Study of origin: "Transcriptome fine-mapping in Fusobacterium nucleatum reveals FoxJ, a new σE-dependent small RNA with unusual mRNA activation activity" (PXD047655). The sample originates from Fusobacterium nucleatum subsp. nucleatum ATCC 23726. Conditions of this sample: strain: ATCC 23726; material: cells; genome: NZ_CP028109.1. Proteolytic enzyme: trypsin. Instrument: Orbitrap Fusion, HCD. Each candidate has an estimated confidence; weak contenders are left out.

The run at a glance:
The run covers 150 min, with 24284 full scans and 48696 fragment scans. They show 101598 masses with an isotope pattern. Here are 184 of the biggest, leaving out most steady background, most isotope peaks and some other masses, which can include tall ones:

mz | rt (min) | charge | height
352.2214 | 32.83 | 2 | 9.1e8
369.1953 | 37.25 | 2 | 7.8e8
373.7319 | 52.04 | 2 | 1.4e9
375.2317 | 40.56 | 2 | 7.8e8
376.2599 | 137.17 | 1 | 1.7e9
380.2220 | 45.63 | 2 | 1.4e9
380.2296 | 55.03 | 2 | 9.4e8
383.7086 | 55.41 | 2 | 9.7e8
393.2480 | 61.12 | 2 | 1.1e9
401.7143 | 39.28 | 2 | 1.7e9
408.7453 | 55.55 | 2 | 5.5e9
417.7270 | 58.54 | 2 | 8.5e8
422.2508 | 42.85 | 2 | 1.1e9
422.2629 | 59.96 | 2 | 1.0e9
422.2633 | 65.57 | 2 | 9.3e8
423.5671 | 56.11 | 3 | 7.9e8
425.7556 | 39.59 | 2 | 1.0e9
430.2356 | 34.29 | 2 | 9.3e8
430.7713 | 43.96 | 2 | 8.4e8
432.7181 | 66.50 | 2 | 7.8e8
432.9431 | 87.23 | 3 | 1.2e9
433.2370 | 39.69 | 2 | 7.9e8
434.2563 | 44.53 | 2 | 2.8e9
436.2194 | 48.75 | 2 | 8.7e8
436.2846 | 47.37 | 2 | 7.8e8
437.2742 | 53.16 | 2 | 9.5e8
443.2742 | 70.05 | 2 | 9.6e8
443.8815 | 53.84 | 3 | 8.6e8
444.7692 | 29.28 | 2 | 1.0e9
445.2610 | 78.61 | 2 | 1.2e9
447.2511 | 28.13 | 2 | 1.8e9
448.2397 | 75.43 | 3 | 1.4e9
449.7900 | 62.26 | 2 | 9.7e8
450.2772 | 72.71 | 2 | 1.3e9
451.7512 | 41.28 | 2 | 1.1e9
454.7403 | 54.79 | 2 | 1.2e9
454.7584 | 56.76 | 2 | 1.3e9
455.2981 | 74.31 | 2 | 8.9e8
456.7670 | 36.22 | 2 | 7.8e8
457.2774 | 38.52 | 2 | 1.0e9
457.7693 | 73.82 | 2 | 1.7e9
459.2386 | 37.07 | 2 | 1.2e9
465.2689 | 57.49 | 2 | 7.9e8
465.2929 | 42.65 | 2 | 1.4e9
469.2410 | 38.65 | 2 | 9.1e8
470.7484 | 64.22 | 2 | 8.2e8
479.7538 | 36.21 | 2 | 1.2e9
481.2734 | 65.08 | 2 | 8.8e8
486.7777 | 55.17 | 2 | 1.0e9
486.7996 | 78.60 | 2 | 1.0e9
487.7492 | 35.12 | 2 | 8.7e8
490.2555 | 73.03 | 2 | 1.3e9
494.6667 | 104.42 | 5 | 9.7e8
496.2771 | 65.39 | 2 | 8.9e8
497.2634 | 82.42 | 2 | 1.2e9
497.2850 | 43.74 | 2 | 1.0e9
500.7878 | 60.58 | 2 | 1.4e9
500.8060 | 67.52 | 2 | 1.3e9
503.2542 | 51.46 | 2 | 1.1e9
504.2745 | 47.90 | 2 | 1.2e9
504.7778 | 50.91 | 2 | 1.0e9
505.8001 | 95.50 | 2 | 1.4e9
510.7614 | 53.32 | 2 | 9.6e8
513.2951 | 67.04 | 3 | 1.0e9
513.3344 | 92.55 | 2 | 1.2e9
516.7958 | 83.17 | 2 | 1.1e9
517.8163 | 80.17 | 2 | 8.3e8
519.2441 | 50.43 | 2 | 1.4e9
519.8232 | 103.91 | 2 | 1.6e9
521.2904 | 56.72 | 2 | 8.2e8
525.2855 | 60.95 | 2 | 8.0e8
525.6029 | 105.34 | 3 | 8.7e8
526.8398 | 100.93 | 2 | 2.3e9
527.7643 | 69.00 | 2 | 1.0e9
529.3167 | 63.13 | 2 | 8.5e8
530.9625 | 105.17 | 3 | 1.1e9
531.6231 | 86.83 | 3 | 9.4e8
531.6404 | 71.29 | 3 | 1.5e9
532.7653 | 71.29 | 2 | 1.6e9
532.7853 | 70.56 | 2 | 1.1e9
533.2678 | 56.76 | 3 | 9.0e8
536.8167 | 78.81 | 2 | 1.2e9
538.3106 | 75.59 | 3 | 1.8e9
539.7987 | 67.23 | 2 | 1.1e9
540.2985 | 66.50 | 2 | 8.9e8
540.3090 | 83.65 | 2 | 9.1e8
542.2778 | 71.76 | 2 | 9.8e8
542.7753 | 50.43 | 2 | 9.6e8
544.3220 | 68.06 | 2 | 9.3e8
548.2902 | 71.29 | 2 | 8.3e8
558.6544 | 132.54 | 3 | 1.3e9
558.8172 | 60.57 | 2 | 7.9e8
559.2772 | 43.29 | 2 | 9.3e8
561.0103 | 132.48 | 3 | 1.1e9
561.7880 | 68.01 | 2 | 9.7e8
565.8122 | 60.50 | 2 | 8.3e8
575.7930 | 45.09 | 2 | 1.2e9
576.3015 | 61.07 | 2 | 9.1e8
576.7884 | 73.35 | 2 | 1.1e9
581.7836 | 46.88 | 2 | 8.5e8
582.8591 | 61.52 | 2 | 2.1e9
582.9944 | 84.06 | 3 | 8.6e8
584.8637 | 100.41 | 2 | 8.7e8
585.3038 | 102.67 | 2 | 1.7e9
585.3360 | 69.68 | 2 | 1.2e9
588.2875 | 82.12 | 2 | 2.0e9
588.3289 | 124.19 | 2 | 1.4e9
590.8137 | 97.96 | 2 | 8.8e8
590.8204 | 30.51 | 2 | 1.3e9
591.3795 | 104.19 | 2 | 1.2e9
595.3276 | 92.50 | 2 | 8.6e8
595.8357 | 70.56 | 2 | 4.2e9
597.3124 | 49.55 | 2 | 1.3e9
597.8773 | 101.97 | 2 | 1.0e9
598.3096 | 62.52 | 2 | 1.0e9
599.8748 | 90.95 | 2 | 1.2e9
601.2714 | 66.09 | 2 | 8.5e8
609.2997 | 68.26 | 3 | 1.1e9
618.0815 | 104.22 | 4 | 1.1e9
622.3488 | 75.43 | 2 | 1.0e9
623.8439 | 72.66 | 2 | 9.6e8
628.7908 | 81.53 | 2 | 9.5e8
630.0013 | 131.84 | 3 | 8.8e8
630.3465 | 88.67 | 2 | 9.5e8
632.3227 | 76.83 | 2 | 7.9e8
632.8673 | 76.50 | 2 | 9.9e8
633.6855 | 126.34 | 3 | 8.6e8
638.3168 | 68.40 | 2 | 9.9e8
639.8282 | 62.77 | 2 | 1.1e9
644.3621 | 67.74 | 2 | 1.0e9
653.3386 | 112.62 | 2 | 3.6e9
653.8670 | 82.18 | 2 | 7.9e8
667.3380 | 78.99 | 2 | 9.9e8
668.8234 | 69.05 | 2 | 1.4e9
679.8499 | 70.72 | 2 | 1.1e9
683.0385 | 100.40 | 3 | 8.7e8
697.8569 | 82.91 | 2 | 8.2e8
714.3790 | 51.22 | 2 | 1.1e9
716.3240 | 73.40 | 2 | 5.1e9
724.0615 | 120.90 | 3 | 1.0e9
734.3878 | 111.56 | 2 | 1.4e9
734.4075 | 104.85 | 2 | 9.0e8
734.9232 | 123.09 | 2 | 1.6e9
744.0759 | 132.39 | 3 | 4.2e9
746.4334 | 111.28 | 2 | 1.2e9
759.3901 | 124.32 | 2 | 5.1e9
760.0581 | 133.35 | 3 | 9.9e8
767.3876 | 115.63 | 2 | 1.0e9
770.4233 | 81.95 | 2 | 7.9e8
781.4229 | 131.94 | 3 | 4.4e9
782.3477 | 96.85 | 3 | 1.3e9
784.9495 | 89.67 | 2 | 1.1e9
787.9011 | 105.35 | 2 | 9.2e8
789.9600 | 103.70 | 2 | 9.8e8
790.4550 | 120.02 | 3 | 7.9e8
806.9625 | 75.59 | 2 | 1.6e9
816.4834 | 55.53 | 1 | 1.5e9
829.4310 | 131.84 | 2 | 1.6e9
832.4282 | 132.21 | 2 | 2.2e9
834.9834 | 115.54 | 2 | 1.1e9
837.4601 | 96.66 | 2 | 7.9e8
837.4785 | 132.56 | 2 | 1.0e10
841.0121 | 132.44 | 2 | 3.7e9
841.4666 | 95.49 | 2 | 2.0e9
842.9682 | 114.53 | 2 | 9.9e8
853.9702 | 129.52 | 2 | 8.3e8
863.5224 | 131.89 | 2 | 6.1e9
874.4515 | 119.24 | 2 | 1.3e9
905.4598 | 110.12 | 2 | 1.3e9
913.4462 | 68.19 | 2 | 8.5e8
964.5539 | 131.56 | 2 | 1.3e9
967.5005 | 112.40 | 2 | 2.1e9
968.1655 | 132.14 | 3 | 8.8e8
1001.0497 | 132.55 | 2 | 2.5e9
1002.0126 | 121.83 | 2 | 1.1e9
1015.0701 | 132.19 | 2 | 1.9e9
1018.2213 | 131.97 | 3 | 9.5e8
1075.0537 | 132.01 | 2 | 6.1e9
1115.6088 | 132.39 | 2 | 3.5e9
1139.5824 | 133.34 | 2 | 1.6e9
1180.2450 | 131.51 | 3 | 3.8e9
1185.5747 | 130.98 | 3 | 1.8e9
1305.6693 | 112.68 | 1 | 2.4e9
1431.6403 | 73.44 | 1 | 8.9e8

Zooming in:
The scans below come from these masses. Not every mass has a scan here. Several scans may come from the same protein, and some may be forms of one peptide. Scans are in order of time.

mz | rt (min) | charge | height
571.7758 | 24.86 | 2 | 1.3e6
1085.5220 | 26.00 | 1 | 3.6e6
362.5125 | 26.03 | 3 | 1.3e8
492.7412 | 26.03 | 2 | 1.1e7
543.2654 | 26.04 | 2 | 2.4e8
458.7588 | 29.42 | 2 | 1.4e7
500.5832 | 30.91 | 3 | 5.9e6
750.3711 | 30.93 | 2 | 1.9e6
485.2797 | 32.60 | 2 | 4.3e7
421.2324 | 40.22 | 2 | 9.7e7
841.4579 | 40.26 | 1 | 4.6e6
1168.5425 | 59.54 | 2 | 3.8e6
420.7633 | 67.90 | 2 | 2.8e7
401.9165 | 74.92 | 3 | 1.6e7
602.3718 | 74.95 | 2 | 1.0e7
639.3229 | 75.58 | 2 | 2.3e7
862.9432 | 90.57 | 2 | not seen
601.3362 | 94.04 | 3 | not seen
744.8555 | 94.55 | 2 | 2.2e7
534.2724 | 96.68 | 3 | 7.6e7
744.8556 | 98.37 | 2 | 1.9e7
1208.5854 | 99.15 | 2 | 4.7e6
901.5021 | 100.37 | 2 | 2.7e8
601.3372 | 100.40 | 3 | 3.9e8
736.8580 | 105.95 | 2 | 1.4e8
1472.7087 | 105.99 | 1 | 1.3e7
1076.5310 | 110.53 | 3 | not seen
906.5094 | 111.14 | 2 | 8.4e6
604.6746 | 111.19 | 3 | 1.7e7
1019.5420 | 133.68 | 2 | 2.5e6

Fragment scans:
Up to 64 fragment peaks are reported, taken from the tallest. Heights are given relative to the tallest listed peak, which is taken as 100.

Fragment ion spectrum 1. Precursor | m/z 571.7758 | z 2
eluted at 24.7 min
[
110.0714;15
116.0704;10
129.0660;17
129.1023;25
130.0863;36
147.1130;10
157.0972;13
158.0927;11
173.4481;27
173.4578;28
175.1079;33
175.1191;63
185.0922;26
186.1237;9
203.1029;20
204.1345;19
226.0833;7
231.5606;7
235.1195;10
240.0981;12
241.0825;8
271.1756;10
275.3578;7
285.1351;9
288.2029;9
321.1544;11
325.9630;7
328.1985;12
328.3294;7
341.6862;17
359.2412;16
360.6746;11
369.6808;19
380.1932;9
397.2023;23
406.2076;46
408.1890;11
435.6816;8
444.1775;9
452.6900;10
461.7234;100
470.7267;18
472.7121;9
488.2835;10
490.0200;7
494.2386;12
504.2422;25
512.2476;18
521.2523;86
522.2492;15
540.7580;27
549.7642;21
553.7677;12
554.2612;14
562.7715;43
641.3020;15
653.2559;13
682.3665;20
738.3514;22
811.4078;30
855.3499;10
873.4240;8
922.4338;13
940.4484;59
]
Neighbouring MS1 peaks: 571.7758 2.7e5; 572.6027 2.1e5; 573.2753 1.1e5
Peak labels:
* 461.7234 = y7-H2O 2+
* 521.2523 = y8 2+
* 175.1191 = y1
* 940.4484 = y7
* 406.2076 = y6 2+
* 562.7715 = parent-H2O 2+
* 175.1079 = a2
* 811.4078 = y6
* 185.0922 = b2-H2O
* 397.2023 = y6-H2O 2+
* 682.3665 = y5
* 203.1029 = b2
* 512.2476 = y8-H2O 2+
* 470.7267 = y7 2+
* 341.6862 = y5 2+
* 359.2412 = y3
* 110.0714 = H immonium
* 922.4338 = y7-H2O
* 158.0927 = y1-NH3
* 488.2835 = y4
* 855.3499 = b7
* 271.1756 = y2-NH3
* 288.2029 = y2
Peptide: TTEEH[Carbamidomethyl]EALR (prob. 75%)
Protein: Rubredoxin (bcd, D5RDA0), if the peptide is right

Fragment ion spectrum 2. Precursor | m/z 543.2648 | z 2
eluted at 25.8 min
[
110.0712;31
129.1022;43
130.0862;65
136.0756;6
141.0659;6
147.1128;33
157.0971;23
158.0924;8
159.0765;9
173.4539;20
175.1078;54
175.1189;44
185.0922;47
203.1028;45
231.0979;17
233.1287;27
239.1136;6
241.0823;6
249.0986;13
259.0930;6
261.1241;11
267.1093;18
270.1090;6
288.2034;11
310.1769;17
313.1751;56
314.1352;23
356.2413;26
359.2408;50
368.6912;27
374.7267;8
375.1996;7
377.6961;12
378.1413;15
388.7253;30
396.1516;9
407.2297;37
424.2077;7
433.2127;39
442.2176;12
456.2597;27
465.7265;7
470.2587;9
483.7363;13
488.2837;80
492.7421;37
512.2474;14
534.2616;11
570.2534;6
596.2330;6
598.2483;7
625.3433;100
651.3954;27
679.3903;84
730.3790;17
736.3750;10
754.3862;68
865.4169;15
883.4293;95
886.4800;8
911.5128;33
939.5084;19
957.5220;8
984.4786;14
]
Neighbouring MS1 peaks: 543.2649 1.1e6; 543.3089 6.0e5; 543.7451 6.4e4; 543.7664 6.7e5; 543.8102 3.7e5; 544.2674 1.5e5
Peak labels:
* 625.3433 = y5
* 883.4293 = y7
* 488.2837 = y4
* 754.3862 = y6
* 313.1751 = y5 2+
* 175.1078 = a2
* 359.2408 = y3
* 185.0922 = b2-H2O
* 203.1028 = b2
* 175.1189 = y1
* 433.2127 = y7-H2O 2+
* 492.7421 = y8 2+
* 110.0712 = H immonium
* 368.6912 = y6-H2O 2+
* 314.1352 = b3-H2O
* 267.1093 = int. EH
* 231.0979 = int. TE
* 378.1413 = int. EEH-H2O
* 865.4169 = y7-H2O
* 984.4786 = y8
* 249.0986 = int. EH-H2O
* 483.7363 = y8-H2O 2+
* 442.2176 = y7 2+
* 377.6961 = y6 2+
* 288.2034 = y2
* 534.2616 = parent-H2O 2+
* 736.3750 = y6-H2O
* 396.1516 = int. EEH
* 158.0924 = y1-NH3
* 598.2483 = b5
* 241.0823 = int. EE-H2O
* 570.2534 = a5
* 239.1136 = int. EH-CO
* 259.0930 = int. EE
Peptide: TTEEHEALR (prob. 99%)
Protein: Rubredoxin (bcd, D5RDA0)
Likely also present: AKRPPEPYK/2 at m/z 543.31, with y1 147.1128, y2 310.1769, b3 356.2413, y3 407.2297, b6 679.3903, y6 730.3790, y7 886.4800, b8 939.5084

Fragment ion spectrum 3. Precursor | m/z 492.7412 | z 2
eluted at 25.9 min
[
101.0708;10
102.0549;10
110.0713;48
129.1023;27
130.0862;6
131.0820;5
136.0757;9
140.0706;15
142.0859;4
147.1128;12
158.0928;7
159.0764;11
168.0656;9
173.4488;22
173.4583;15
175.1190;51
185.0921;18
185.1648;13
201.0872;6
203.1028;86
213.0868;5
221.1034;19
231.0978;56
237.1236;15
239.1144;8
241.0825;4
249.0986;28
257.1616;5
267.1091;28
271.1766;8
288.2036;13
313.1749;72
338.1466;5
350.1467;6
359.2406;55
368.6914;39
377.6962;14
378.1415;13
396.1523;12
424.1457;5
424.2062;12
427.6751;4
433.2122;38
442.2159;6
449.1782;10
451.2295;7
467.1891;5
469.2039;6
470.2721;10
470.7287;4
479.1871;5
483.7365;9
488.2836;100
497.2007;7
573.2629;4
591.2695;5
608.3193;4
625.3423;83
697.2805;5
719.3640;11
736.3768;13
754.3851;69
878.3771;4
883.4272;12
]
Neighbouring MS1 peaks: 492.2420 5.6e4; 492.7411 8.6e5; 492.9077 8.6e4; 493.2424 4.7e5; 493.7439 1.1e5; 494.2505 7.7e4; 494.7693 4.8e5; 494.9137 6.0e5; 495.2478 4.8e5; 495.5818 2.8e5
Against scan 2, this peptide measures about 101.05 Da lighter. The two peak together, so the shorter may have broken off the longer in the ion source. Shared peaks include that scan's y3, y4, y5, y5 2+, y6, y6 2+, y7 and y7 2+. Moved by the same mass: scan 2's b5 to 497.2007 (b4 here).
Peak labels:
* 488.2836 = y4
* 203.1028 = a2
* 625.3423 = y5
* 313.1749 = y5 2+
* 754.3851 = y6
* 231.0978 = b2
* 359.2406 = y3
* 175.1190 = y1
* 110.0713 = H immonium
* 368.6914 = y6-H2O 2+
* 433.2122 = y7-H2O 2+
* 267.1091 = int. EH
* 249.0986 = int. EH-H2O
* 377.6962 = y6 2+
* 288.2036 = y2
* 378.1415 = int. EEH-H2O
* 736.3768 = y6-H2O
* 396.1523 = int. EEH
* 883.4272 = y7
* 470.2721 = y4-H2O
* 102.0549 = E immonium
* 483.7365 = parent-H2O 2+
* 271.1766 = y2-NH3
* 239.1144 = int. EH-CO
* 451.2295 = int. HEAL
* 497.2007 = b4
* 158.0928 = y1-NH3
* 201.0872 = int. EA
* 442.2159 = y7 2+
* 469.2039 = a4
* 697.2805 = b6
* 467.1891 = int. EHEA
* 479.1871 = b4-H2O
* 338.1466 = int. HEA
* 213.0868 = b2-H2O
* 608.3193 = y5-NH3
Peptide: TEEHEALR (prob. 99%)
Protein: Rubredoxin (bcd, D5RDA0)

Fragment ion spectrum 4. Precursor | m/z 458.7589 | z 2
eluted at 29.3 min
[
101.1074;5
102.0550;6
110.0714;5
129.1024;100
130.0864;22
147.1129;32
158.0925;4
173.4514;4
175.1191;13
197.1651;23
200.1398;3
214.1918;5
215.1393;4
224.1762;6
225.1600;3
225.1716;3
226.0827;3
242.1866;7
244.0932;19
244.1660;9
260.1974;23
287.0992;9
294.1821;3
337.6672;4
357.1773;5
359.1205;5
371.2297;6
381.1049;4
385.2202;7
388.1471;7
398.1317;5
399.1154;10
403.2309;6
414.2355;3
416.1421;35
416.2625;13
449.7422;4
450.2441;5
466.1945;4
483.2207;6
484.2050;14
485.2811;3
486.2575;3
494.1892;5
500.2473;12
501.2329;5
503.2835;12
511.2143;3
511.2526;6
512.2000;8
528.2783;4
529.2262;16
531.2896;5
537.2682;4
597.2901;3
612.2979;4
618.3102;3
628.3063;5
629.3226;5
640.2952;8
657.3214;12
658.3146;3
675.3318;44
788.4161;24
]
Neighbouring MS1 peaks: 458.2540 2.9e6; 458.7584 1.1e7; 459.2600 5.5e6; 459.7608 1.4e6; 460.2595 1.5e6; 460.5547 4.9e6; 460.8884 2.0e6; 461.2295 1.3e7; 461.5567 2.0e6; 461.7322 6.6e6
Peak labels:
* 129.1024 = y1-H2O
* 675.3318 = y6
* 416.1421 = int. GDNE
* 147.1129 = y1
* 788.4161 = y7
* 260.1974 = y2
* 130.0864 = y1-NH3
* 657.3214 = b6
* 503.2835 = y4
* 287.0992 = int. GDN
* 640.2952 = b6-NH3
* 242.1866 = b2
* 511.2526 = b5-NH3
* 224.1762 = b2-H2O
* 371.2297 = y3-H2O
* 102.0550 = E immonium
* 101.1074 = a1
* 450.2441 = parent-NH3 2+
* 214.1918 = a2
* 357.1773 = int. NEI
* 359.1205 = int. DNE
* 629.3226 = a6
* 528.2783 = b5
* 225.1600 = b2-NH3
* 486.2575 = y4-NH3
* 414.2355 = b4
* 618.3102 = y5
Peptide: KIGDNEIK (prob. 99%)
Protein: a variant or close relative of Pyrrolidone-carboxylate peptidase (pcp, Q8RI83)

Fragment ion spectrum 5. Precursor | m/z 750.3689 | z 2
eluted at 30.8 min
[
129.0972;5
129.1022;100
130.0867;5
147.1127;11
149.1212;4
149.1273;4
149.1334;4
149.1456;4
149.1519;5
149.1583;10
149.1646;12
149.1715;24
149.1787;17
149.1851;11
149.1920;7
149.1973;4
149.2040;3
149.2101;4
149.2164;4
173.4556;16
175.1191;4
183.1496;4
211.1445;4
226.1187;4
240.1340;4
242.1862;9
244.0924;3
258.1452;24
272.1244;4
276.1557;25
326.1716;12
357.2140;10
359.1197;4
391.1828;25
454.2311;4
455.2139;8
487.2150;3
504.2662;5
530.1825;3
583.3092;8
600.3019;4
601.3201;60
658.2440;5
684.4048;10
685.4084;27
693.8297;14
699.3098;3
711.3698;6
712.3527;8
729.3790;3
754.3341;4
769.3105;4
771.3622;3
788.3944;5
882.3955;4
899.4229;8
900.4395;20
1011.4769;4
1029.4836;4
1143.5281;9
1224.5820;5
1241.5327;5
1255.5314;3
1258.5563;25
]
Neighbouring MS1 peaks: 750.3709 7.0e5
Peak labels:
* 129.1022 = y1-H2O
* 601.3201 = y5
* 276.1557 = y2
* 1258.5563 = y11
* 391.1828 = y3
* 258.1452 = y2-H2O
* 900.4395 = y8
* 693.8297 = y12 2+
* 326.1716 = int. PID
* 147.1127 = y1
* 357.2140 = b3
* 1143.5281 = y10
* 242.1862 = b2
* 455.2139 = int. PIDE
* 583.3092 = y5-H2O
* 712.3527 = y6-NH3
* 899.4229 = b8
* 711.3698 = y6-H2O
* 130.0867 = y1-NH3
* 1224.5820 = b11
* 1241.5327 = y11-NH3
* 504.2662 = y4
* 600.3019 = b5
* 226.1187 = int. QP
* 183.1496 = int. PI-CO
* 1011.4769 = y9-H2O
* 211.1445 = int. PI
* 359.1197 = int. DNE
* 454.2311 = b4-NH3
* 1029.4836 = y9
* 754.3341 = b7-NH3
* 882.3955 = b8-NH3
* 771.3622 = b7
* 244.0924 = int. NE
* 729.3790 = y6
* 487.2150 = int. KDNE
Peptide: IKDNEGNQPIDEK (prob. 99%)
Protein: Pyrrolidone-carboxylate peptidase (pcp, Q8RI83)

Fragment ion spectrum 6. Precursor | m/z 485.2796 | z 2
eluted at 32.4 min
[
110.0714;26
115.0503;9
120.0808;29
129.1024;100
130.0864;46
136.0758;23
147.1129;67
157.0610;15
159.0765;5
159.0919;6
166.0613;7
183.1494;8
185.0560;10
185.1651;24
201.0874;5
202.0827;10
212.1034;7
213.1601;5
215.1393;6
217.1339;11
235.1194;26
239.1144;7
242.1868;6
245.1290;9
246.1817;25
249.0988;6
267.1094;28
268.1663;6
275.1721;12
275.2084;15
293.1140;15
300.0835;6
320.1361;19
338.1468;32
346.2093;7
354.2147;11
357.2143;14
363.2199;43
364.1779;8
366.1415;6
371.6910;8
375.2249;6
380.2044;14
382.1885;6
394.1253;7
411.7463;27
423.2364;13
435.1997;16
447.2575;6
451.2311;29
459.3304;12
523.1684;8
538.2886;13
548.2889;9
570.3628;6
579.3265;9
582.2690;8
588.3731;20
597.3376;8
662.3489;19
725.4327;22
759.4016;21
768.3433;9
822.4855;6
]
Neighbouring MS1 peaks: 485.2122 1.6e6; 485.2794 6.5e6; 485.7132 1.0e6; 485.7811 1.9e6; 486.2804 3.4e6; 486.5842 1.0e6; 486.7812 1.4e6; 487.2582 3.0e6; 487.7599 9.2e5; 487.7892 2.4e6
Peak labels:
* 129.1024 = y1-H2O
* 147.1129 = y1
* 130.0864 = y1-NH3
* 363.2199 = y6 2+
* 338.1468 = int. HEA
* 451.2311 = int. HEAI
* 120.0808 = F immonium
* 411.7463 = y7 2+
* 110.0714 = H immonium
* 725.4327 = y6
* 588.3731 = y5
* 320.1361 = int. HEA-H2O
* 435.1997 = int. PHEA
* 275.2084 = y2
* 459.3304 = y4
* 354.2147 = y6-H2O 2+
* 217.1339 = a2
* 245.1290 = b2
* 364.1779 = b3-H2O
* 582.2690 = b5
* 382.1885 = b3
* 822.4855 = y7
* 570.3628 = y5-H2O
Peptide: FPHEAIKK (prob. 99%)
Protein: Rubredoxin (bcd, D5RDA0)

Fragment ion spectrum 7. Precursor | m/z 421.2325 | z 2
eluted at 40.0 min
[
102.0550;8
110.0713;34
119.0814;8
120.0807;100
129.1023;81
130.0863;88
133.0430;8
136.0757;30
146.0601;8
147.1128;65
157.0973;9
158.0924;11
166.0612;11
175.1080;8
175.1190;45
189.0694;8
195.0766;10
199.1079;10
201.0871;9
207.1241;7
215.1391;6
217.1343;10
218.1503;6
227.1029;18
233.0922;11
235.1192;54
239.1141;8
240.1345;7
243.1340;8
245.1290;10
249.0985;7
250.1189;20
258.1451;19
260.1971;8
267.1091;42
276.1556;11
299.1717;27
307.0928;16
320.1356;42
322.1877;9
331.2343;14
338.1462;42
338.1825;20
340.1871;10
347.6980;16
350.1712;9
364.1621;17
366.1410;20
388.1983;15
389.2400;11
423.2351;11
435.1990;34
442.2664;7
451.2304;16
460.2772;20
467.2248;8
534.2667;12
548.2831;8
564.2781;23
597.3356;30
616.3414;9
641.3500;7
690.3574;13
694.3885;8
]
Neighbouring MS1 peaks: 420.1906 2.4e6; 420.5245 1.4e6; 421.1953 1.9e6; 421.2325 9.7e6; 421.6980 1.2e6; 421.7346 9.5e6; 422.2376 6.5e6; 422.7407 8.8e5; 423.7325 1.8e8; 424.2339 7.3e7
Relative to scan 6, this peptide measures about 128.09 Da lighter. Shared peaks include scan 6's b2 and y1. Moved by the same mass, divided by the ion's charge: that scan's y4 to 331.2343 (y3 here), y5 to 460.2772 (y4 here), y6 to 597.3356 (y5 here), y6 2+ to 299.1717 (y5 2+ here), y7 to 694.3885 (y6 here).
Peak labels:
* 120.0807 = F immonium
* 130.0863 = y1-NH3
* 129.1023 = y1-H2O
* 147.1128 = y1
* 320.1356 = int. HEA-H2O
* 338.1462 = int. HEA
* 435.1990 = int. PHEA
* 110.0713 = H immonium
* 597.3356 = y5
* 299.1717 = y5 2+
* 460.2772 = y4
* 364.1621 = int. PHE
* 347.6980 = y6 2+
* 451.2304 = int. HEAI
* 331.2343 = y3
* 217.1343 = a2
* 245.1290 = b2
* 260.1971 = y2
* 694.3885 = y6
* 102.0550 = E immonium
* 548.2831 = int. PHEAI
* 442.2664 = y4-H2O
Peptide: FPHEAIK (prob. 99%)
Protein: Rubredoxin (bcd, D5RDA0)

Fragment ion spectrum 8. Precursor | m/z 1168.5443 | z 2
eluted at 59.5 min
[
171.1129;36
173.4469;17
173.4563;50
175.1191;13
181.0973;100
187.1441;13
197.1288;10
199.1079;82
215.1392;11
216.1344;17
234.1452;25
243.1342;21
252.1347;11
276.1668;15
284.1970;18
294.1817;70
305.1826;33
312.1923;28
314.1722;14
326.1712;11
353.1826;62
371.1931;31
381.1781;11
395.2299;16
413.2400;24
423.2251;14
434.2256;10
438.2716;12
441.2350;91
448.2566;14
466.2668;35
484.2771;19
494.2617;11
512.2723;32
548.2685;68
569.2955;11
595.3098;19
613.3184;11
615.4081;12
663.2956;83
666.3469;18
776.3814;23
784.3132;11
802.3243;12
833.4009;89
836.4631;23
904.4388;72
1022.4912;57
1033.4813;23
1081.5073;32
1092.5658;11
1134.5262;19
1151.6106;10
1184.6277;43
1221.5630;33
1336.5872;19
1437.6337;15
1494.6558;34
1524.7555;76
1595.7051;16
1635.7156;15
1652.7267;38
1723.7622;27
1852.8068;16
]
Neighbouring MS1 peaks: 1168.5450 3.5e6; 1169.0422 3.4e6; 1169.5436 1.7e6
Peak labels:
* 181.0973 = int. TP-H2O
* 441.2350 = int. PTIE
* 833.4009 = y8
* 663.2956 = y6
* 199.1079 = int. TP
* 904.4388 = y9
* 294.1817 = int. PTI-H2O
* 548.2685 = y5
* 353.1826 = b4-H2O
* 1652.7267 = y17
* 171.1129 = int. GI
* 466.2668 = b5-H2O
* 1494.6558 = y15
* 1221.5630 = y12
* 305.1826 = y3
* 512.2723 = int. PTIEA
* 371.1931 = b4
* 312.1923 = int. PTI
* 1723.7622 = y18
* 234.1452 = y2
* 413.2400 = int. TPTI
* 1033.4813 = y10
* 776.3814 = y7
* 243.1342 = int. IE
* 1134.5262 = y11
* 1336.5872 = y13
* 595.3098 = b6-H2O
* 484.2771 = b5
* 666.3469 = b7-H2O
* 216.1344 = y2-H2O
* 1595.7051 = y16
* 1852.8068 = y19
* 1437.6337 = y14
* 314.1722 = int. IEA
* 187.1441 = int. TI-CO
* 569.2955 = int. PTIEAG
* 613.3184 = b6
* 215.1392 = int. TI
* 252.1347 = b3-H2O
* 197.1288 = int. TI-H2O
* 434.2256 = y4
Peptide: ATPTIEAGTGTDSTEAGIDNEASK (prob. 99%)
Protein: Hep/Hag repeat protein (HMPREF0397_0591, D5RBK6)

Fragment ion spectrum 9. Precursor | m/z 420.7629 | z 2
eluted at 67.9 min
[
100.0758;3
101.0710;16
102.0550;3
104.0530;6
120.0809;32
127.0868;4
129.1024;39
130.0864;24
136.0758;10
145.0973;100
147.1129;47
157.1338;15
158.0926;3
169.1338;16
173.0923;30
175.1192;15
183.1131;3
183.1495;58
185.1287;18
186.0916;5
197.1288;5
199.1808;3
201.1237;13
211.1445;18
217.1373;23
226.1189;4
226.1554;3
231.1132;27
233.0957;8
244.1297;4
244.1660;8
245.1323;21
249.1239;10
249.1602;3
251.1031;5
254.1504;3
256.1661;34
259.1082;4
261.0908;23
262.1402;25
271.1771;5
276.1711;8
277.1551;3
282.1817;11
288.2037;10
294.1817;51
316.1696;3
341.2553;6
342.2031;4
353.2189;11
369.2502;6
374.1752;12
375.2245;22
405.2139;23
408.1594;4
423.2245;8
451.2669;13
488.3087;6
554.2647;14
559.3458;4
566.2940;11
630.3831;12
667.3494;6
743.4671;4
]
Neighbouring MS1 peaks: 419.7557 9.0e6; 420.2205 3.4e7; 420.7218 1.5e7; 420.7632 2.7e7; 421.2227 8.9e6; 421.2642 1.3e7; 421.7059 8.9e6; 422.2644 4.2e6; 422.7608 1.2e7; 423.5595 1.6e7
Peak labels:
* 183.1495 = a2
* 147.1129 = y1
* 129.1024 = y1-H2O
* 256.1661 = int. IAA
* 262.1402 = y2
* 130.0864 = y1-NH3
* 375.2245 = y3
* 211.1445 = b2
* 630.3831 = y6
* 353.2189 = b4
* 282.1817 = b3
* 369.2502 = int. IAAI
* 488.3087 = y4
* 559.3458 = y5
* 342.2031 = int. ILD
* 244.1297 = y2-H2O
* 743.4671 = y7
Peptide: PIAAILDK (prob. 99%)
Protein: Rubredoxin (bcd, D5RDA0)

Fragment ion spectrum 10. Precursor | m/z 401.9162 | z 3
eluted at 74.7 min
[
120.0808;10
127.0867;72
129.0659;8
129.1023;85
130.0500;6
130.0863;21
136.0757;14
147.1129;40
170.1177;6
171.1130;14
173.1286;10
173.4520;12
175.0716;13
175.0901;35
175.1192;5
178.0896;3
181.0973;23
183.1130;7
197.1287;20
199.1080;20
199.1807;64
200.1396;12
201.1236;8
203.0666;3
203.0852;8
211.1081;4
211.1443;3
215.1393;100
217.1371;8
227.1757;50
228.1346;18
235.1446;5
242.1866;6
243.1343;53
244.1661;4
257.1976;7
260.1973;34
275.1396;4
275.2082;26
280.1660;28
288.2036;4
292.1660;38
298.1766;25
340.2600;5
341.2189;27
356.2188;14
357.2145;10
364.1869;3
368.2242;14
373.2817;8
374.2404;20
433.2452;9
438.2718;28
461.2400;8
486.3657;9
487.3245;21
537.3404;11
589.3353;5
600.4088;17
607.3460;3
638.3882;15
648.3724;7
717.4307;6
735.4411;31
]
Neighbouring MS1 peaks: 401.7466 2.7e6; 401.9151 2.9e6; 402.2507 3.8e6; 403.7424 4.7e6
Peak labels:
* 129.1023 = y1-H2O
* 199.1807 = a2
* 227.1757 = b2
* 147.1129 = y1
* 735.4411 = y6
* 438.2718 = y3
* 280.1660 = int. PTV-H2O
* 275.2082 = y2
* 298.1766 = int. PTV
* 130.0863 = y1-NH3
* 638.3882 = y5
* 356.2188 = b3
* 368.2242 = y6 2+
* 136.0757 = Y immonium
* 537.3404 = y4
* 461.2400 = int. PTVY
* 257.1976 = y2-H2O
* 717.4307 = y6-H2O
* 589.3353 = int. PTVYK
* 364.1869 = int. TVY
Peptide: ILEIPTVYKK (prob. 99%)
Protein: Pyrrolidone-carboxylate peptidase (pcp, Q8RI83)

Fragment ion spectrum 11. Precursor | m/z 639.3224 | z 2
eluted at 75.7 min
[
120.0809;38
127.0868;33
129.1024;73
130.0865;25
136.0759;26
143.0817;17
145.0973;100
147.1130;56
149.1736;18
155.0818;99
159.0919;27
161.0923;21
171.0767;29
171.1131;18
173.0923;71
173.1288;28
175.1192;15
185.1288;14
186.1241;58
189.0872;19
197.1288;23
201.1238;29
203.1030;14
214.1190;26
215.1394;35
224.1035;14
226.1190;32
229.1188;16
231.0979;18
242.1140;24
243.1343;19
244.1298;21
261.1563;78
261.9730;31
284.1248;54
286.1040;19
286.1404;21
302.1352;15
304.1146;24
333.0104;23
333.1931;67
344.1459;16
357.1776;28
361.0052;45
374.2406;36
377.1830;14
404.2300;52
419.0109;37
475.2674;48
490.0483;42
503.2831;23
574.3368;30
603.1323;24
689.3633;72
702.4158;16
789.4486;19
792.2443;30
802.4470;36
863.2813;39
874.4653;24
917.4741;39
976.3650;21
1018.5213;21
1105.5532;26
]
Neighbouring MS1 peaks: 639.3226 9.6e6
Peak labels:
* 145.0973 = a2
* 155.0818 = b2-H2O
* 129.1024 = y1-H2O
* 689.3633 = y6
* 173.0923 = b2
* 333.1931 = y2
* 147.1130 = y1
* 404.2300 = y3
* 475.2674 = y4
* 917.4741 = y8
* 802.4470 = y7
* 574.3368 = y5
* 357.1776 = int. DVAA
* 159.0919 = W immonium
* 1105.5532 = y10
* 130.0865 = y1-NH3
* 242.1140 = b3-H2O
* 304.1146 = int. STD
* 286.1404 = int. DVA
* 1018.5213 = y9
* 286.1040 = int. STD-H2O
* 344.1459 = int. DID
Peptide: ATSTDIDVAAWK (prob. 99%)
Protein: Hep/Hag repeat protein (HMPREF0397_0591, D5RBK6)

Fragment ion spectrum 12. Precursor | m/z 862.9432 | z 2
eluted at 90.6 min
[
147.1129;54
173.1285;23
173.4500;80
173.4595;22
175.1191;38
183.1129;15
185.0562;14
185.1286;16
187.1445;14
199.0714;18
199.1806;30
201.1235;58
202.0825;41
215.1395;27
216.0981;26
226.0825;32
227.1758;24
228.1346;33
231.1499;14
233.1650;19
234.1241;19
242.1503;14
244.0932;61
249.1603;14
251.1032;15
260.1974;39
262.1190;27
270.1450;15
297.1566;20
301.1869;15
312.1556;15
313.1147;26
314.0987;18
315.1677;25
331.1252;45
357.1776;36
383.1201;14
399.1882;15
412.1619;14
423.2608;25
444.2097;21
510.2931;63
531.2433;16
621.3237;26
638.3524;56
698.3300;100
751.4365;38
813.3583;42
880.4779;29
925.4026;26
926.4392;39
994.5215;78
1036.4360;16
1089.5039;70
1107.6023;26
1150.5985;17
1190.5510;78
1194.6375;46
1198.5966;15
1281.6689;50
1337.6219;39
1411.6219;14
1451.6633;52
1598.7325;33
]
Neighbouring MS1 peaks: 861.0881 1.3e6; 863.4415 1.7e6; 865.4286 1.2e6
Peak labels:
* 994.5215 = y8
* 510.2931 = y4
* 201.1235 = b2
* 638.3524 = y5
* 147.1129 = y1
* 1281.6689 = y11
* 1194.6375 = y10
* 331.1252 = int. SNE
* 260.1974 = y2
* 751.4365 = y6
* 357.1776 = int. INE
* 880.4779 = y7
* 1107.6023 = y9
* 313.1147 = int. SNE-H2O
* 621.3237 = y5-NH3
* 315.1677 = b3
* 423.2608 = y3
* 173.1285 = a2
* 444.2097 = b4
* 297.1566 = b3-H2O
* 531.2433 = b5
* 183.1129 = b2-H2O
Peptide: LSNESSINEIQSYIK (prob. 99%)
Protein: MazG nucleotide pyrophosphohydrolase domain protein (HMPREF0397_1625, D5REJ0)

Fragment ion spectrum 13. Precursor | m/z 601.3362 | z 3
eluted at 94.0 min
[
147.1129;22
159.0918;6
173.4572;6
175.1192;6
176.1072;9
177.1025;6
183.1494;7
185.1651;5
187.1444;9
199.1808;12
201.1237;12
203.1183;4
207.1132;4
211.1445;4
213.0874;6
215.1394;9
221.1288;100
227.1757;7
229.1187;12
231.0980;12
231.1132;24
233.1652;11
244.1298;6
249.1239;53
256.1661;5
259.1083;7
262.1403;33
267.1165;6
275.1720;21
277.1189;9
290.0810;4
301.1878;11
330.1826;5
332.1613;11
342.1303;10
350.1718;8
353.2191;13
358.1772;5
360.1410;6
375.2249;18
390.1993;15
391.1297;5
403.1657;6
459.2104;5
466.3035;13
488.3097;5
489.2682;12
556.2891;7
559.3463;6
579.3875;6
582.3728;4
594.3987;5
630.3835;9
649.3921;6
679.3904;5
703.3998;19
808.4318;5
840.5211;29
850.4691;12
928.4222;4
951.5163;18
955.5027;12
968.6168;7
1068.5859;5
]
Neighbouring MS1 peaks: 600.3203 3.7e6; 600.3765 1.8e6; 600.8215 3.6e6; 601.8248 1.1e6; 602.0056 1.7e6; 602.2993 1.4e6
Compared with scan 9, the neutral mass is about 961.48 Da heavier. Shared peaks include scan 9's y1, y2, y3, y4, y5 and y6.
Peak labels:
* 249.1239 = a2
* 262.1403 = y2
* 840.5211 = y8
* 147.1129 = y1
* 375.2249 = y3
* 353.2191 = int. PIAA
* 466.3035 = int. PIAAI
* 342.1303 = int. ETE-H2O
* 630.3835 = y6
* 277.1189 = b2
* 968.6168 = y9
* 259.1083 = b2-H2O
* 360.1410 = int. ETE
* 244.1298 = y2-H2O
* 559.3463 = y5
* 649.3921 = y12 2+
* 579.3875 = int. PIAAIL
* 459.2104 = int. VETE
* 256.1661 = int. IAA
* 488.3097 = y4
* 358.1772 = b3-H2O
Peptide: EFVETEVKPIAAILDK (prob. 99%)
Protein: Rubredoxin (bcd, D5RDA0)
Likely also present: TFTFTLVDGAK/2 at m/z 600.32, with y3 275.1720, b3 350.1718, y4 390.1993, y5 489.2682, y7 703.3998, y8 850.4691, y9 951.5163

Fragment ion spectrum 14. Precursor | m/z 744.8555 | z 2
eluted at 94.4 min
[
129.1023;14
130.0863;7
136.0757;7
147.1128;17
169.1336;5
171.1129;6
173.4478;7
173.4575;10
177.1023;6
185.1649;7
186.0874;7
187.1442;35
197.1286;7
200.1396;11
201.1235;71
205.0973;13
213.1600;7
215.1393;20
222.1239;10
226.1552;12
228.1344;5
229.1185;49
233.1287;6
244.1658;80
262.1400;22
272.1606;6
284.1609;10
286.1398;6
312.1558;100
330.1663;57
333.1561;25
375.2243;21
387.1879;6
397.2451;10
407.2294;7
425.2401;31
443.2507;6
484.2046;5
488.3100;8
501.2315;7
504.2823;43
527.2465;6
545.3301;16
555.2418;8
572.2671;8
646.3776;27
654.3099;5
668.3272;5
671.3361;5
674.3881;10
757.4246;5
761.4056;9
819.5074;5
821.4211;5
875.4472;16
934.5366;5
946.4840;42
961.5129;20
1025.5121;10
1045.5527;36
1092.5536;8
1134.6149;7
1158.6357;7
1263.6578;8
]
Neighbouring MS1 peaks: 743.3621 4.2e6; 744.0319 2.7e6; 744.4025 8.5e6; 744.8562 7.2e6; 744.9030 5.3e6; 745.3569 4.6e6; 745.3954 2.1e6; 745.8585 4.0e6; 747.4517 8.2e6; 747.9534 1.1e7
Peak labels:
* 244.1658 = y2
* 504.2823 = y4
* 333.1561 = b3
* 961.5129 = y9-CH4SO
* 147.1128 = y1
* 129.1023 = y1-H2O
* 205.0973 = b2
* 226.1552 = y2-H2O
* 1025.5121 = y9
* 674.3881 = y6
* 1092.5536 = y10-CH4SO
* 407.2294 = y3
* 130.0863 = y1-NH3
* 136.0757 = Y immonium
* 177.1023 = a2
* 757.4246 = y7-CH4SO
* 821.4211 = y7
Peptide: FGQMGFM[Oxidation]GLPYPK (prob. 99%)
Protein: Rubredoxin (bcd, D5RDA0)
Likely also present: DLTIVANDTGLIDK/2 at m/z 744.40, with b2 229.1185, y2 262.1400, b3 330.1663, y3 375.2243, b4 443.2507, y4 488.3100, y5 545.3301, y6 646.3776, y7 761.4056, y8 875.4472, y9 946.4840, y10 1045.5527, y11 1158.6357

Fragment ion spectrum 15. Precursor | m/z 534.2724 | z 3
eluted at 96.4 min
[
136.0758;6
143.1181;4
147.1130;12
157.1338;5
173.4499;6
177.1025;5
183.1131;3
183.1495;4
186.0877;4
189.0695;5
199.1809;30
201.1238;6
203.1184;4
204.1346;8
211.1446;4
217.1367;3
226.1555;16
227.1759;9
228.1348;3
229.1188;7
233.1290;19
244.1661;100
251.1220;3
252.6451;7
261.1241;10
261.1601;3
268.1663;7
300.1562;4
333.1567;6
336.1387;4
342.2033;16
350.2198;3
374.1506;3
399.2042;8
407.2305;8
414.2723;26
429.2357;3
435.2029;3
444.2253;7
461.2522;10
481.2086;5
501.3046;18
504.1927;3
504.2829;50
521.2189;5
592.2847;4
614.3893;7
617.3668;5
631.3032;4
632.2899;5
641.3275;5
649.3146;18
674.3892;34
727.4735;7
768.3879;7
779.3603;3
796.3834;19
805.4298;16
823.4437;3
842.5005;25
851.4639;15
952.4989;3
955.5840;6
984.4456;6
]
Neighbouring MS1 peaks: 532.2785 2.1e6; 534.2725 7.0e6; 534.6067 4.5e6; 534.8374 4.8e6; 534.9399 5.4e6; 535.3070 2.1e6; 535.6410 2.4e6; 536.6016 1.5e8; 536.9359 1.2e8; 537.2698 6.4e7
Against scan 14, this peptide measures about 112.10 Da heavier. Recurring here: scan 14's y1, y2, y3, y4 and y6.
Peak labels:
* 244.1661 = y2
* 504.2829 = y4
* 674.3892 = y6
* 796.3834 = b7
* 233.1290 = int. PY-CO
* 649.3146 = b6
* 805.4298 = y7
* 226.1555 = y2-H2O
* 147.1130 = y1
* 461.2522 = b4
* 261.1241 = int. PY
* 407.2305 = y3
* 399.2042 = int. MGLP
* 252.6451 = y4 2+
* 268.1663 = int. GLP
* 768.3879 = a7
* 444.2253 = b4-NH3
* 136.0758 = Y immonium
* 984.4456 = b9
* 333.1567 = int. FGQ
* 617.3668 = y5
* 632.2899 = b6-NH3
* 189.0695 = int. MG
* 336.1387 = int. MGF
* 631.3032 = b6-H2O
* 186.0877 = int. GQ
* 211.1446 = int. LP
* 183.1495 = int. LP-CO
* 779.3603 = b7-NH3
* 374.1506 = int. GQMG
* 952.4989 = y8
Peptide: KFGQMGFMGLPYPK (prob. 99%)
Protein: Rubredoxin (bcd, D5RDA0)

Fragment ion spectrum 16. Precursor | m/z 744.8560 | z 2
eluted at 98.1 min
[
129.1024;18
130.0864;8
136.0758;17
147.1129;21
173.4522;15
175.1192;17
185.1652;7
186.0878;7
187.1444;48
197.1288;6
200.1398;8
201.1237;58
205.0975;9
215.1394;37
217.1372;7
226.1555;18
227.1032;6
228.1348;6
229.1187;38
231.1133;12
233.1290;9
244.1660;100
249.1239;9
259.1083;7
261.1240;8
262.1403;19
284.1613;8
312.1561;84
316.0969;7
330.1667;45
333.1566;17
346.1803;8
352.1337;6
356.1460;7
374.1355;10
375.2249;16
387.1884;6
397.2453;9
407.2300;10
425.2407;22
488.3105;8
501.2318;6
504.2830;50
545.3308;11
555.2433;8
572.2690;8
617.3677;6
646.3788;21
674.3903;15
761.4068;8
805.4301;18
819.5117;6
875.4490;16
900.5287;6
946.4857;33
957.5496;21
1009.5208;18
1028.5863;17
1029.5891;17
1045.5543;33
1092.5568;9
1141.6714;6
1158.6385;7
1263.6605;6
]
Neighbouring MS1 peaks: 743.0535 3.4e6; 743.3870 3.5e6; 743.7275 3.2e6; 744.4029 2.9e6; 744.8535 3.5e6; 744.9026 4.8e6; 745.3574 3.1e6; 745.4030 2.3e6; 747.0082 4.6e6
Same precursor as scan 14, but 4 min later. A modification may sit on another residue here, which would move the fragments between the two sites. The peaks in common include scan 14's b2, b3, y1, y2, y3, y4 and y6.
Peak labels:
* 244.1660 = y2
* 504.2830 = y4
* 147.1129 = y1
* 1009.5208 = y9
* 226.1555 = y2-H2O
* 129.1024 = y1-H2O
* 805.4301 = y7
* 333.1566 = b3
* 136.0758 = Y immonium
* 674.3903 = y6
* 407.2300 = y3
* 205.0975 = b2
* 1092.5568 = y10-CH4SO
* 130.0864 = y1-NH3
* 352.1337 = int. M[Oxidation]GF
* 617.3677 = y5
Peptide: FGQM[Oxidation]GFMGLPYPK (prob. 99%)
Protein: Rubredoxin (bcd, D5RDA0)
Likely also present: DLTIVANDTGLIDK/2 at m/z 744.40, with b2 229.1187, y2 262.1403, b3 330.1667, y3 375.2249, y4 488.3105, y5 545.3308, y6 646.3788, y7 761.4068, y8 875.4490, y9 946.4857, y10 1045.5543, y11 1158.6385

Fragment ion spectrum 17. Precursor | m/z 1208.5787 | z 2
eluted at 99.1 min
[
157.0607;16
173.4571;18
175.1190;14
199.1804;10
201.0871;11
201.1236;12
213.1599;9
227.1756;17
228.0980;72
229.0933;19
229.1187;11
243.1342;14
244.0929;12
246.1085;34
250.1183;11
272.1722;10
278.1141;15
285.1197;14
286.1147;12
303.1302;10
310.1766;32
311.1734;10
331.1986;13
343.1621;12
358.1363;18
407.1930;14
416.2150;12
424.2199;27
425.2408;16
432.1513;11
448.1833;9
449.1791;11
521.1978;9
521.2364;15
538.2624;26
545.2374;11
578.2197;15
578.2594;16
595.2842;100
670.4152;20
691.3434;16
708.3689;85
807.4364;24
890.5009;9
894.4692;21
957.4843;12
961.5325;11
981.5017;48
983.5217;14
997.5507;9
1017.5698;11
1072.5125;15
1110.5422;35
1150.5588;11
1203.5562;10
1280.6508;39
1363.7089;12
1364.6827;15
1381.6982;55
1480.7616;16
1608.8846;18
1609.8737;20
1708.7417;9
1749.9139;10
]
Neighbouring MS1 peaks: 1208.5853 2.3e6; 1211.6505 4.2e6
Peak labels:
* 595.2842 = y5
* 708.3689 = y6
* 228.0980 = b3-H2O
* 1381.6982 = y13
* 981.5017 = y9
* 1280.6508 = y12
* 1110.5422 = y10
* 246.1085 = b3
* 310.1766 = y2
* 424.2199 = y3
* 538.2624 = y4
* 807.4364 = y7
* 894.4692 = y8
* 229.0933 = int. NN
* 358.1363 = int. NNE
* 157.0607 = b2-H2O
* 578.2594 = y5-NH3
* 1480.7616 = y14
* 1364.6827 = y13-NH3
* 278.1141 = int. YN
* 521.2364 = y4-NH3
* 243.1342 = int. LE
* 407.1930 = y3-NH3
* 201.1236 = int. VT
* 416.2150 = b5
* 244.0929 = int. NE
* 343.1621 = int. NEV
* 286.1147 = int. GNN
* 449.1791 = int. GYNN
* 229.1187 = int. EV
* 250.1183 = int. YN-CO
* 213.1599 = int. VL
* 521.1978 = int. YNNE
Peptide: SSAIGYNNEVTGLESSVLGNNYK (prob. 90%)
Protein: Hep/Hag repeat protein (HMPREF0397_0591, D5RBK6)

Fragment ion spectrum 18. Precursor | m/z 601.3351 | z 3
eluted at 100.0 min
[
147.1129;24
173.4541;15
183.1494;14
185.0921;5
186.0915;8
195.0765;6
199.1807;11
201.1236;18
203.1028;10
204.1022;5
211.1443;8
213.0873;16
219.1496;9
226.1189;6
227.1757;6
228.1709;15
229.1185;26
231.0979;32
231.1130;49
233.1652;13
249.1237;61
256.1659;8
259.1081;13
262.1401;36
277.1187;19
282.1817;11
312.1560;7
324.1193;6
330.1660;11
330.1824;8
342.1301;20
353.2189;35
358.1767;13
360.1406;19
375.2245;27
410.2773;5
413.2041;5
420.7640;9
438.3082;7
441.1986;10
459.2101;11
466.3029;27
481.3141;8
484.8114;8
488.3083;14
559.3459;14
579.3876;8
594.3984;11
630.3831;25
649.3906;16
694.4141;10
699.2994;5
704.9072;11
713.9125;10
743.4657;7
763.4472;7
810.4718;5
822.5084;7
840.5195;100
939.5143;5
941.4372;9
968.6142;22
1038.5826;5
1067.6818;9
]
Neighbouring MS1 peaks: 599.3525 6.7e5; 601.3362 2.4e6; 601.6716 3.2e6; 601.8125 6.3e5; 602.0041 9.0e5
The same precursor as scan 13, but 6 min later. Recurring here: that scan's y2, y3, y4, y5, y6, y8, y9 and y12 2+.
Peak labels:
* 840.5195 = y8
* 249.1237 = a2
* 262.1401 = y2
* 353.2189 = int. PIAA
* 231.0979 = int. ET
* 375.2245 = y3
* 466.3029 = int. PIAAI
* 229.1185 = int. VE
* 630.3831 = y6
* 147.1129 = y1
* 968.6142 = y9
* 342.1301 = int. ETE-H2O
* 277.1187 = b2
* 360.1406 = int. ETE
* 201.1236 = int. VE-CO
* 213.0873 = int. ET-H2O
* 649.3906 = y12 2+
* 228.1709 = int. VK
* 559.3459 = y5
* 488.3083 = y4
* 183.1494 = int. PI-CO
* 358.1767 = b3-H2O
* 259.1081 = b2-H2O
* 199.1807 = int. IL-CO
* 282.1817 = int. PIA
* 704.9072 = y13-H2O 2+
* 459.2101 = int. VETE
* 330.1660 = int. VET
* 203.1028 = int. ET-CO
* 713.9125 = y13 2+
* 1067.6818 = y10
* 420.7640 = y8 2+
* 256.1659 = int. IAA
* 211.1443 = int. PI
* 579.3876 = int. PIAAIL
* 484.8114 = y9 2+
* 743.4657 = y7
* 438.3082 = int. VKPI
* 822.5084 = y8-H2O
* 312.1560 = int. VET-H2O
* 763.4472 = y14 2+
* 227.1757 = int. IL
* 410.2773 = int. KPIA
Peptide: EFVETEVKPIAAILDK (prob. 99%)
Protein: Rubredoxin (bcd, D5RDA0)

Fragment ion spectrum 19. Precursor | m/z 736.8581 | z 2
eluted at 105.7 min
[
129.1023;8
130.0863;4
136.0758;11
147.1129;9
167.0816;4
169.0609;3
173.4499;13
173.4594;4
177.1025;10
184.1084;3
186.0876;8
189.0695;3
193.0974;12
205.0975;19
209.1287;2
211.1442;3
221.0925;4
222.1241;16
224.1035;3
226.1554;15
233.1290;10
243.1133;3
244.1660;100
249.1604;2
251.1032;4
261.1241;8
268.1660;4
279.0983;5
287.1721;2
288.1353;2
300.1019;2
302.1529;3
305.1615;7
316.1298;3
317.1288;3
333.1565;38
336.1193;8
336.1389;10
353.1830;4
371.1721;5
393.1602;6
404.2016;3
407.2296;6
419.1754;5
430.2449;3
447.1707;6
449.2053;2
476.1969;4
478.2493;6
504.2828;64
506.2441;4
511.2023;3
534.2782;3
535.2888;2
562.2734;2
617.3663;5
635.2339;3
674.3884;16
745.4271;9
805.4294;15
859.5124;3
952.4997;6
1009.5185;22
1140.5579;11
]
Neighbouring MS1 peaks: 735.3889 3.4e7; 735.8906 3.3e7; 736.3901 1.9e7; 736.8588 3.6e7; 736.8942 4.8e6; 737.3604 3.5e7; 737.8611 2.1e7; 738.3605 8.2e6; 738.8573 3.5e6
Against scan 14, this peptide measures about 15.99 Da lighter. The peaks in common include scan 14's b2, b3, y1, y2, y3, y4 and y6. Moved by the same mass: scan 14's y7 to 805.4294, y9 to 1009.5185.
Peak labels:
* 244.1660 = y2
* 504.2828 = y4
* 333.1565 = b3
* 1009.5185 = y9
* 205.0975 = b2
* 674.3884 = y6
* 805.4294 = y7
* 226.1554 = y2-H2O
* 136.0758 = Y immonium
* 1140.5579 = y10
* 336.1389 = int. MGF
* 177.1025 = a2
* 233.1290 = int. PY-CO
* 147.1129 = y1
* 261.1241 = int. PY
* 186.0876 = int. GQ
* 129.1023 = y1-H2O
* 305.1615 = a3
* 393.1602 = int. GFMG
* 407.2296 = y3
* 952.4997 = y8
* 447.1707 = b4-NH3
* 617.3663 = y5
* 268.1660 = int. GLP
* 130.0863 = y1-NH3
* 189.0695 = int. MG
* 302.1529 = int. MGL
* 316.1298 = b3-NH3
* 211.1442 = int. LP
* 317.1288 = int. GQM
* 562.2734 = y10-NH3 2+
Peptide: FGQMGFMGLPYPK (prob. 99%)
Protein: Rubredoxin (bcd, D5RDA0)

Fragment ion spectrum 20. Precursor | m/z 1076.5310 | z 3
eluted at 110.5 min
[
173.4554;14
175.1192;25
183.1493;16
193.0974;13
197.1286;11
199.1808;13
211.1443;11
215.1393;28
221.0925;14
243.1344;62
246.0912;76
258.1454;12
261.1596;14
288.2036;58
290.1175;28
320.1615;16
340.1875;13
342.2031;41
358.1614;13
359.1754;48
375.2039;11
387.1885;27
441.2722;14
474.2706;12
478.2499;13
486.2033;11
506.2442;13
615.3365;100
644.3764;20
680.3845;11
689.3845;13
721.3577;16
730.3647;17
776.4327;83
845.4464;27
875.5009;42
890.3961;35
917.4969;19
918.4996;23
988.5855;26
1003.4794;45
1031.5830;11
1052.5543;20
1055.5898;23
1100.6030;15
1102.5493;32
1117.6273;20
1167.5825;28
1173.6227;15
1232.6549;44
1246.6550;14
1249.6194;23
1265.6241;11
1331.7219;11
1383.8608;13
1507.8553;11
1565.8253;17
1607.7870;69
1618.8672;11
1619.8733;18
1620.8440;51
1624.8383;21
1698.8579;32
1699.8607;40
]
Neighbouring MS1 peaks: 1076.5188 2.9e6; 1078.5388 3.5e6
Peak labels: nothing assigned
Peptide: no peptide assigned

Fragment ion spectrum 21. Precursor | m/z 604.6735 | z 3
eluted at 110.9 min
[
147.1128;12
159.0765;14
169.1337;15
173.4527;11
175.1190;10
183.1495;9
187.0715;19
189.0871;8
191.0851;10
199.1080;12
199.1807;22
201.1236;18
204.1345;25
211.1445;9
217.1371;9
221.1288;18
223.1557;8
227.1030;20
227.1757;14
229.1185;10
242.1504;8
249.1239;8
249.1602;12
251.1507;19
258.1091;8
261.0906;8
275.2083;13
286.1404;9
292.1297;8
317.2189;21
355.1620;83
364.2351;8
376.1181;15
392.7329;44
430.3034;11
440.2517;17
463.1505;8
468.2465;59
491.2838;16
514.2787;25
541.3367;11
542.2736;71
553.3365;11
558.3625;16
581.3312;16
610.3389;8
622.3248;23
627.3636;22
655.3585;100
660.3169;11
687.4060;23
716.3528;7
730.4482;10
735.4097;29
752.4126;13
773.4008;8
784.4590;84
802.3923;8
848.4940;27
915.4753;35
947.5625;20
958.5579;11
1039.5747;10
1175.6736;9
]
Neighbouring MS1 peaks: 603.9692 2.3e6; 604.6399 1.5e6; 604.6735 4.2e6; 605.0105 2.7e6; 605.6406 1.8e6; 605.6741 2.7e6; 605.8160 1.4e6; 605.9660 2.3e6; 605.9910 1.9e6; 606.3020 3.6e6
Peak labels:
* 655.3585 = b6
* 784.4590 = y7
* 355.1620 = int. PEQ
* 542.2736 = b5
* 468.2465 = int. LPEQ
* 392.7329 = y7 2+
* 915.4753 = b8
* 204.1345 = y2
* 514.2787 = a5
* 687.4060 = y6
* 627.3636 = y11-NH3 2+
* 317.2189 = y3
* 581.3312 = int. PEQII
* 558.3625 = y5
* 752.4126 = b7
* 147.1128 = y1
* 430.3034 = y4
* 541.3367 = y5-NH3
* 364.2351 = int. IHI
* 292.1297 = b3
Peptide: SGFIHIPYLPEQIIGK (prob. 99%)
Protein: Pyrrolidone-carboxylate peptidase (pcp, Q8RI83)

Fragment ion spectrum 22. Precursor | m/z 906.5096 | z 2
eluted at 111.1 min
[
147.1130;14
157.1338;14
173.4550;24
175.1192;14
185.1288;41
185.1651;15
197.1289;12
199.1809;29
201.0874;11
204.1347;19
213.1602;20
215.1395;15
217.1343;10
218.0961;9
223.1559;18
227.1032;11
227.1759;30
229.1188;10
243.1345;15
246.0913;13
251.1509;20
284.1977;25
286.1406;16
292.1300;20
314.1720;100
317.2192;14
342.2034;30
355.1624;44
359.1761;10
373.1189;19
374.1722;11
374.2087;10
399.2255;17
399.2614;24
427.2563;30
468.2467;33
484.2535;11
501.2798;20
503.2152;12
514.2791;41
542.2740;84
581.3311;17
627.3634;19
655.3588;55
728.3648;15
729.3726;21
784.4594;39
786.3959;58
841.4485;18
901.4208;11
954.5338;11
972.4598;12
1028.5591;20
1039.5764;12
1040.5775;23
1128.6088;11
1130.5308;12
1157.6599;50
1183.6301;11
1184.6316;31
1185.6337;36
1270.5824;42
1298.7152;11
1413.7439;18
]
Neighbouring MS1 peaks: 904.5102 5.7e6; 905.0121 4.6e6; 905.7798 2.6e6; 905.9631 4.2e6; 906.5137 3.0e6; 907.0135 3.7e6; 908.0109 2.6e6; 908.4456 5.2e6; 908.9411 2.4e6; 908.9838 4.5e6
Same neutral mass as scan 21, in a different charge state and at about the same time. Shared peaks include scan 21's b3, b5, b6, y1, y2, y3 and y7.
Peak labels:
* 542.2740 = b5
* 655.3588 = b6
* 1157.6599 = y10
* 355.1624 = int. PEQ
* 514.2791 = a5
* 784.4594 = y7
* 468.2467 = int. LPEQ
* 284.1977 = int. IIG
* 292.1300 = b3
* 1028.5591 = b9
* 627.3634 = y11-NH3 2+
* 204.1347 = y2
* 581.3311 = int. PEQII
* 728.3648 = int. PYLPEQ
* 317.2192 = y3
* 147.1130 = y1
* 374.2087 = int. IPY
Peptide: SGFIHIPYLPEQIIGK (prob. 90%)
Protein: Pyrrolidone-carboxylate peptidase (pcp, Q8RI83)

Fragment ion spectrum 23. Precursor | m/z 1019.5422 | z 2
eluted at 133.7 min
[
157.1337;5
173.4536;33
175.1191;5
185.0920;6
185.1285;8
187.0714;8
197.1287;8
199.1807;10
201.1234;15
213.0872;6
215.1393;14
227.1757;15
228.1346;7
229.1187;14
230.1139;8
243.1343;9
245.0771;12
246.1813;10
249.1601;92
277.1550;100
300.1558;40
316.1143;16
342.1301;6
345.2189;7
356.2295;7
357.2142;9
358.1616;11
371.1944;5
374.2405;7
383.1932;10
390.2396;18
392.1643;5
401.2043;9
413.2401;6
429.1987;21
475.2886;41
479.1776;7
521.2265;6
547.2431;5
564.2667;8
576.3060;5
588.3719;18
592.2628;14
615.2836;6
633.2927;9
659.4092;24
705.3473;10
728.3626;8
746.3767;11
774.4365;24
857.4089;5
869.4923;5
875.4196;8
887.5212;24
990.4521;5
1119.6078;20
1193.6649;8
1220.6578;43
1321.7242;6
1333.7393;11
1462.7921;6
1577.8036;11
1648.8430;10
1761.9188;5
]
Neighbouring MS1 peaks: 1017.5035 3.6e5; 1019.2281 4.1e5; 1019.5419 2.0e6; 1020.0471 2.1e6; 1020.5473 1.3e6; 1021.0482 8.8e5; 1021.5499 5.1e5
Peak labels:
* 277.1550 = b2
* 249.1601 = a2
* 1220.6578 = y11
* 475.2886 = y4
* 300.1558 = int. IAD
* 659.4092 = y6
* 774.4365 = y7
* 887.5212 = y8
* 429.1987 = int. IADE
* 1119.6078 = y10
* 390.2396 = b3
* 588.3719 = y5
* 316.1143 = int. ADE
* 201.1234 = int. LD-CO
* 227.1757 = int. LI
* 229.1187 = int. LD
* 215.1393 = int. IT
* 245.0771 = int. DE
* 1333.7393 = y12
* 1577.8036 = y14
* 358.1616 = int. DEI
* 199.1807 = int. LI-CO
* 705.3473 = b6
* 1648.8430 = y15
* 246.1813 = y2
* 401.2043 = int. DALT
* 357.2142 = y3-NH3
* 243.1343 = int. EI
* 187.0714 = int. AD
* 230.1139 = int. TQ
* 197.1287 = int. IT-H2O
* 185.1285 = int. IA
* 374.2405 = y3
* 228.1346 = int. QV
* 356.2295 = y3-H2O
* 413.2401 = int. LIAD
* 1462.7921 = y13
* 157.1337 = int. IA-CO
* 1761.9188 = y16
* 576.3060 = b5
Peptide: YLIADEITTMLDALTQVK (prob. 99%)
Protein: ABC transporter, ATP-binding protein (dppF, D5RA95)

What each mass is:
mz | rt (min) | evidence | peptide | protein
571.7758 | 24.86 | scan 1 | TTEEH[Carbamidomethyl]EALR (uncertain) | bcd, if the peptide is right
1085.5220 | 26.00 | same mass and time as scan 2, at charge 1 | TTEEHEALR | bcd
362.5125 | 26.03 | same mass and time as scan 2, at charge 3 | TTEEHEALR | bcd
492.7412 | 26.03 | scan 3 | TEEHEALR | bcd
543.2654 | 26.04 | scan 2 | TTEEHEALR | bcd
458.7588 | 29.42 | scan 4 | KIGDNEIK | a variant or close relative of pcp
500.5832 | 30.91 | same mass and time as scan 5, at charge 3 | IKDNEGNQPIDEK | pcp
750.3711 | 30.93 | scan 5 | IKDNEGNQPIDEK | pcp
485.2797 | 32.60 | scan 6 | FPHEAIKK | bcd
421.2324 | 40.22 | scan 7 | FPHEAIK | bcd
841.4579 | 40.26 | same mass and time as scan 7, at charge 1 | FPHEAIK | bcd
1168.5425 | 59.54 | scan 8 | ATPTIEAGTGTDSTEAGIDNEASK | Hep/Hag repeat protein (D5RBK6)
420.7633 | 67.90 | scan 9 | PIAAILDK | bcd
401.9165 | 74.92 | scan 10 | ILEIPTVYKK | pcp
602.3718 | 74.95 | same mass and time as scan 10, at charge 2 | ILEIPTVYKK | pcp
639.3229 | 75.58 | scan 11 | ATSTDIDVAAWK | Hep/Hag repeat protein (D5RBK6)
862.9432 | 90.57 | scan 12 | LSNESSINEIQSYIK | MazG nucleotide pyrophosphohydrolase domain protein (D5REJ0)
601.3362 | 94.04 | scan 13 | EFVETEVKPIAAILDK | bcd
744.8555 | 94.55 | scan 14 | FGQMGFM[Oxidation]GLPYPK | bcd
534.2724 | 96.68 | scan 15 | KFGQMGFMGLPYPK | bcd
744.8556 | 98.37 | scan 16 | FGQM[Oxidation]GFMGLPYPK | bcd
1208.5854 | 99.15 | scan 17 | SSAIGYNNEVTGLESSVLGNNYK | Hep/Hag repeat protein (D5RBK6)
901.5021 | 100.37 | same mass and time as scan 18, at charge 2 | EFVETEVKPIAAILDK | bcd
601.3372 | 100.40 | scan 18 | EFVETEVKPIAAILDK | bcd
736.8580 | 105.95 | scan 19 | FGQMGFMGLPYPK | bcd
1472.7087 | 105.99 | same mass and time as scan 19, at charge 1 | FGQMGFMGLPYPK | bcd
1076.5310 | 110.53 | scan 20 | unassigned | -
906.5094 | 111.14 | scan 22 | SGFIHIPYLPEQIIGK | pcp
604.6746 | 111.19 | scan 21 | SGFIHIPYLPEQIIGK | pcp
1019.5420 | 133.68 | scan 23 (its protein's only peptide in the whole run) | YLIADEITTMLDALTQVK | dppF (rests on one peptide)

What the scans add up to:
- Scans 2, 3, 6, 7, 9, 13, 14, 15, 16, 18 and 19: 8 peptides of Rubredoxin (bcd, D5RDA0). These scans cover residues 5-13, 18-33 and 37-57 of its 636 residues. Scan 1 may belong here too.
- Scans 4, 5, 10, 21 and 22: 4 peptides of Pyrrolidone-carboxylate peptidase (pcp, Q8RI83) or of its close relatives.
- Scans 8, 11 and 17: 3 peptides of Hep/Hag repeat protein (HMPREF0397_0591, D5RBK6). These scans cover residues 40-63, 108-130 and 250-261 of its 617 residues.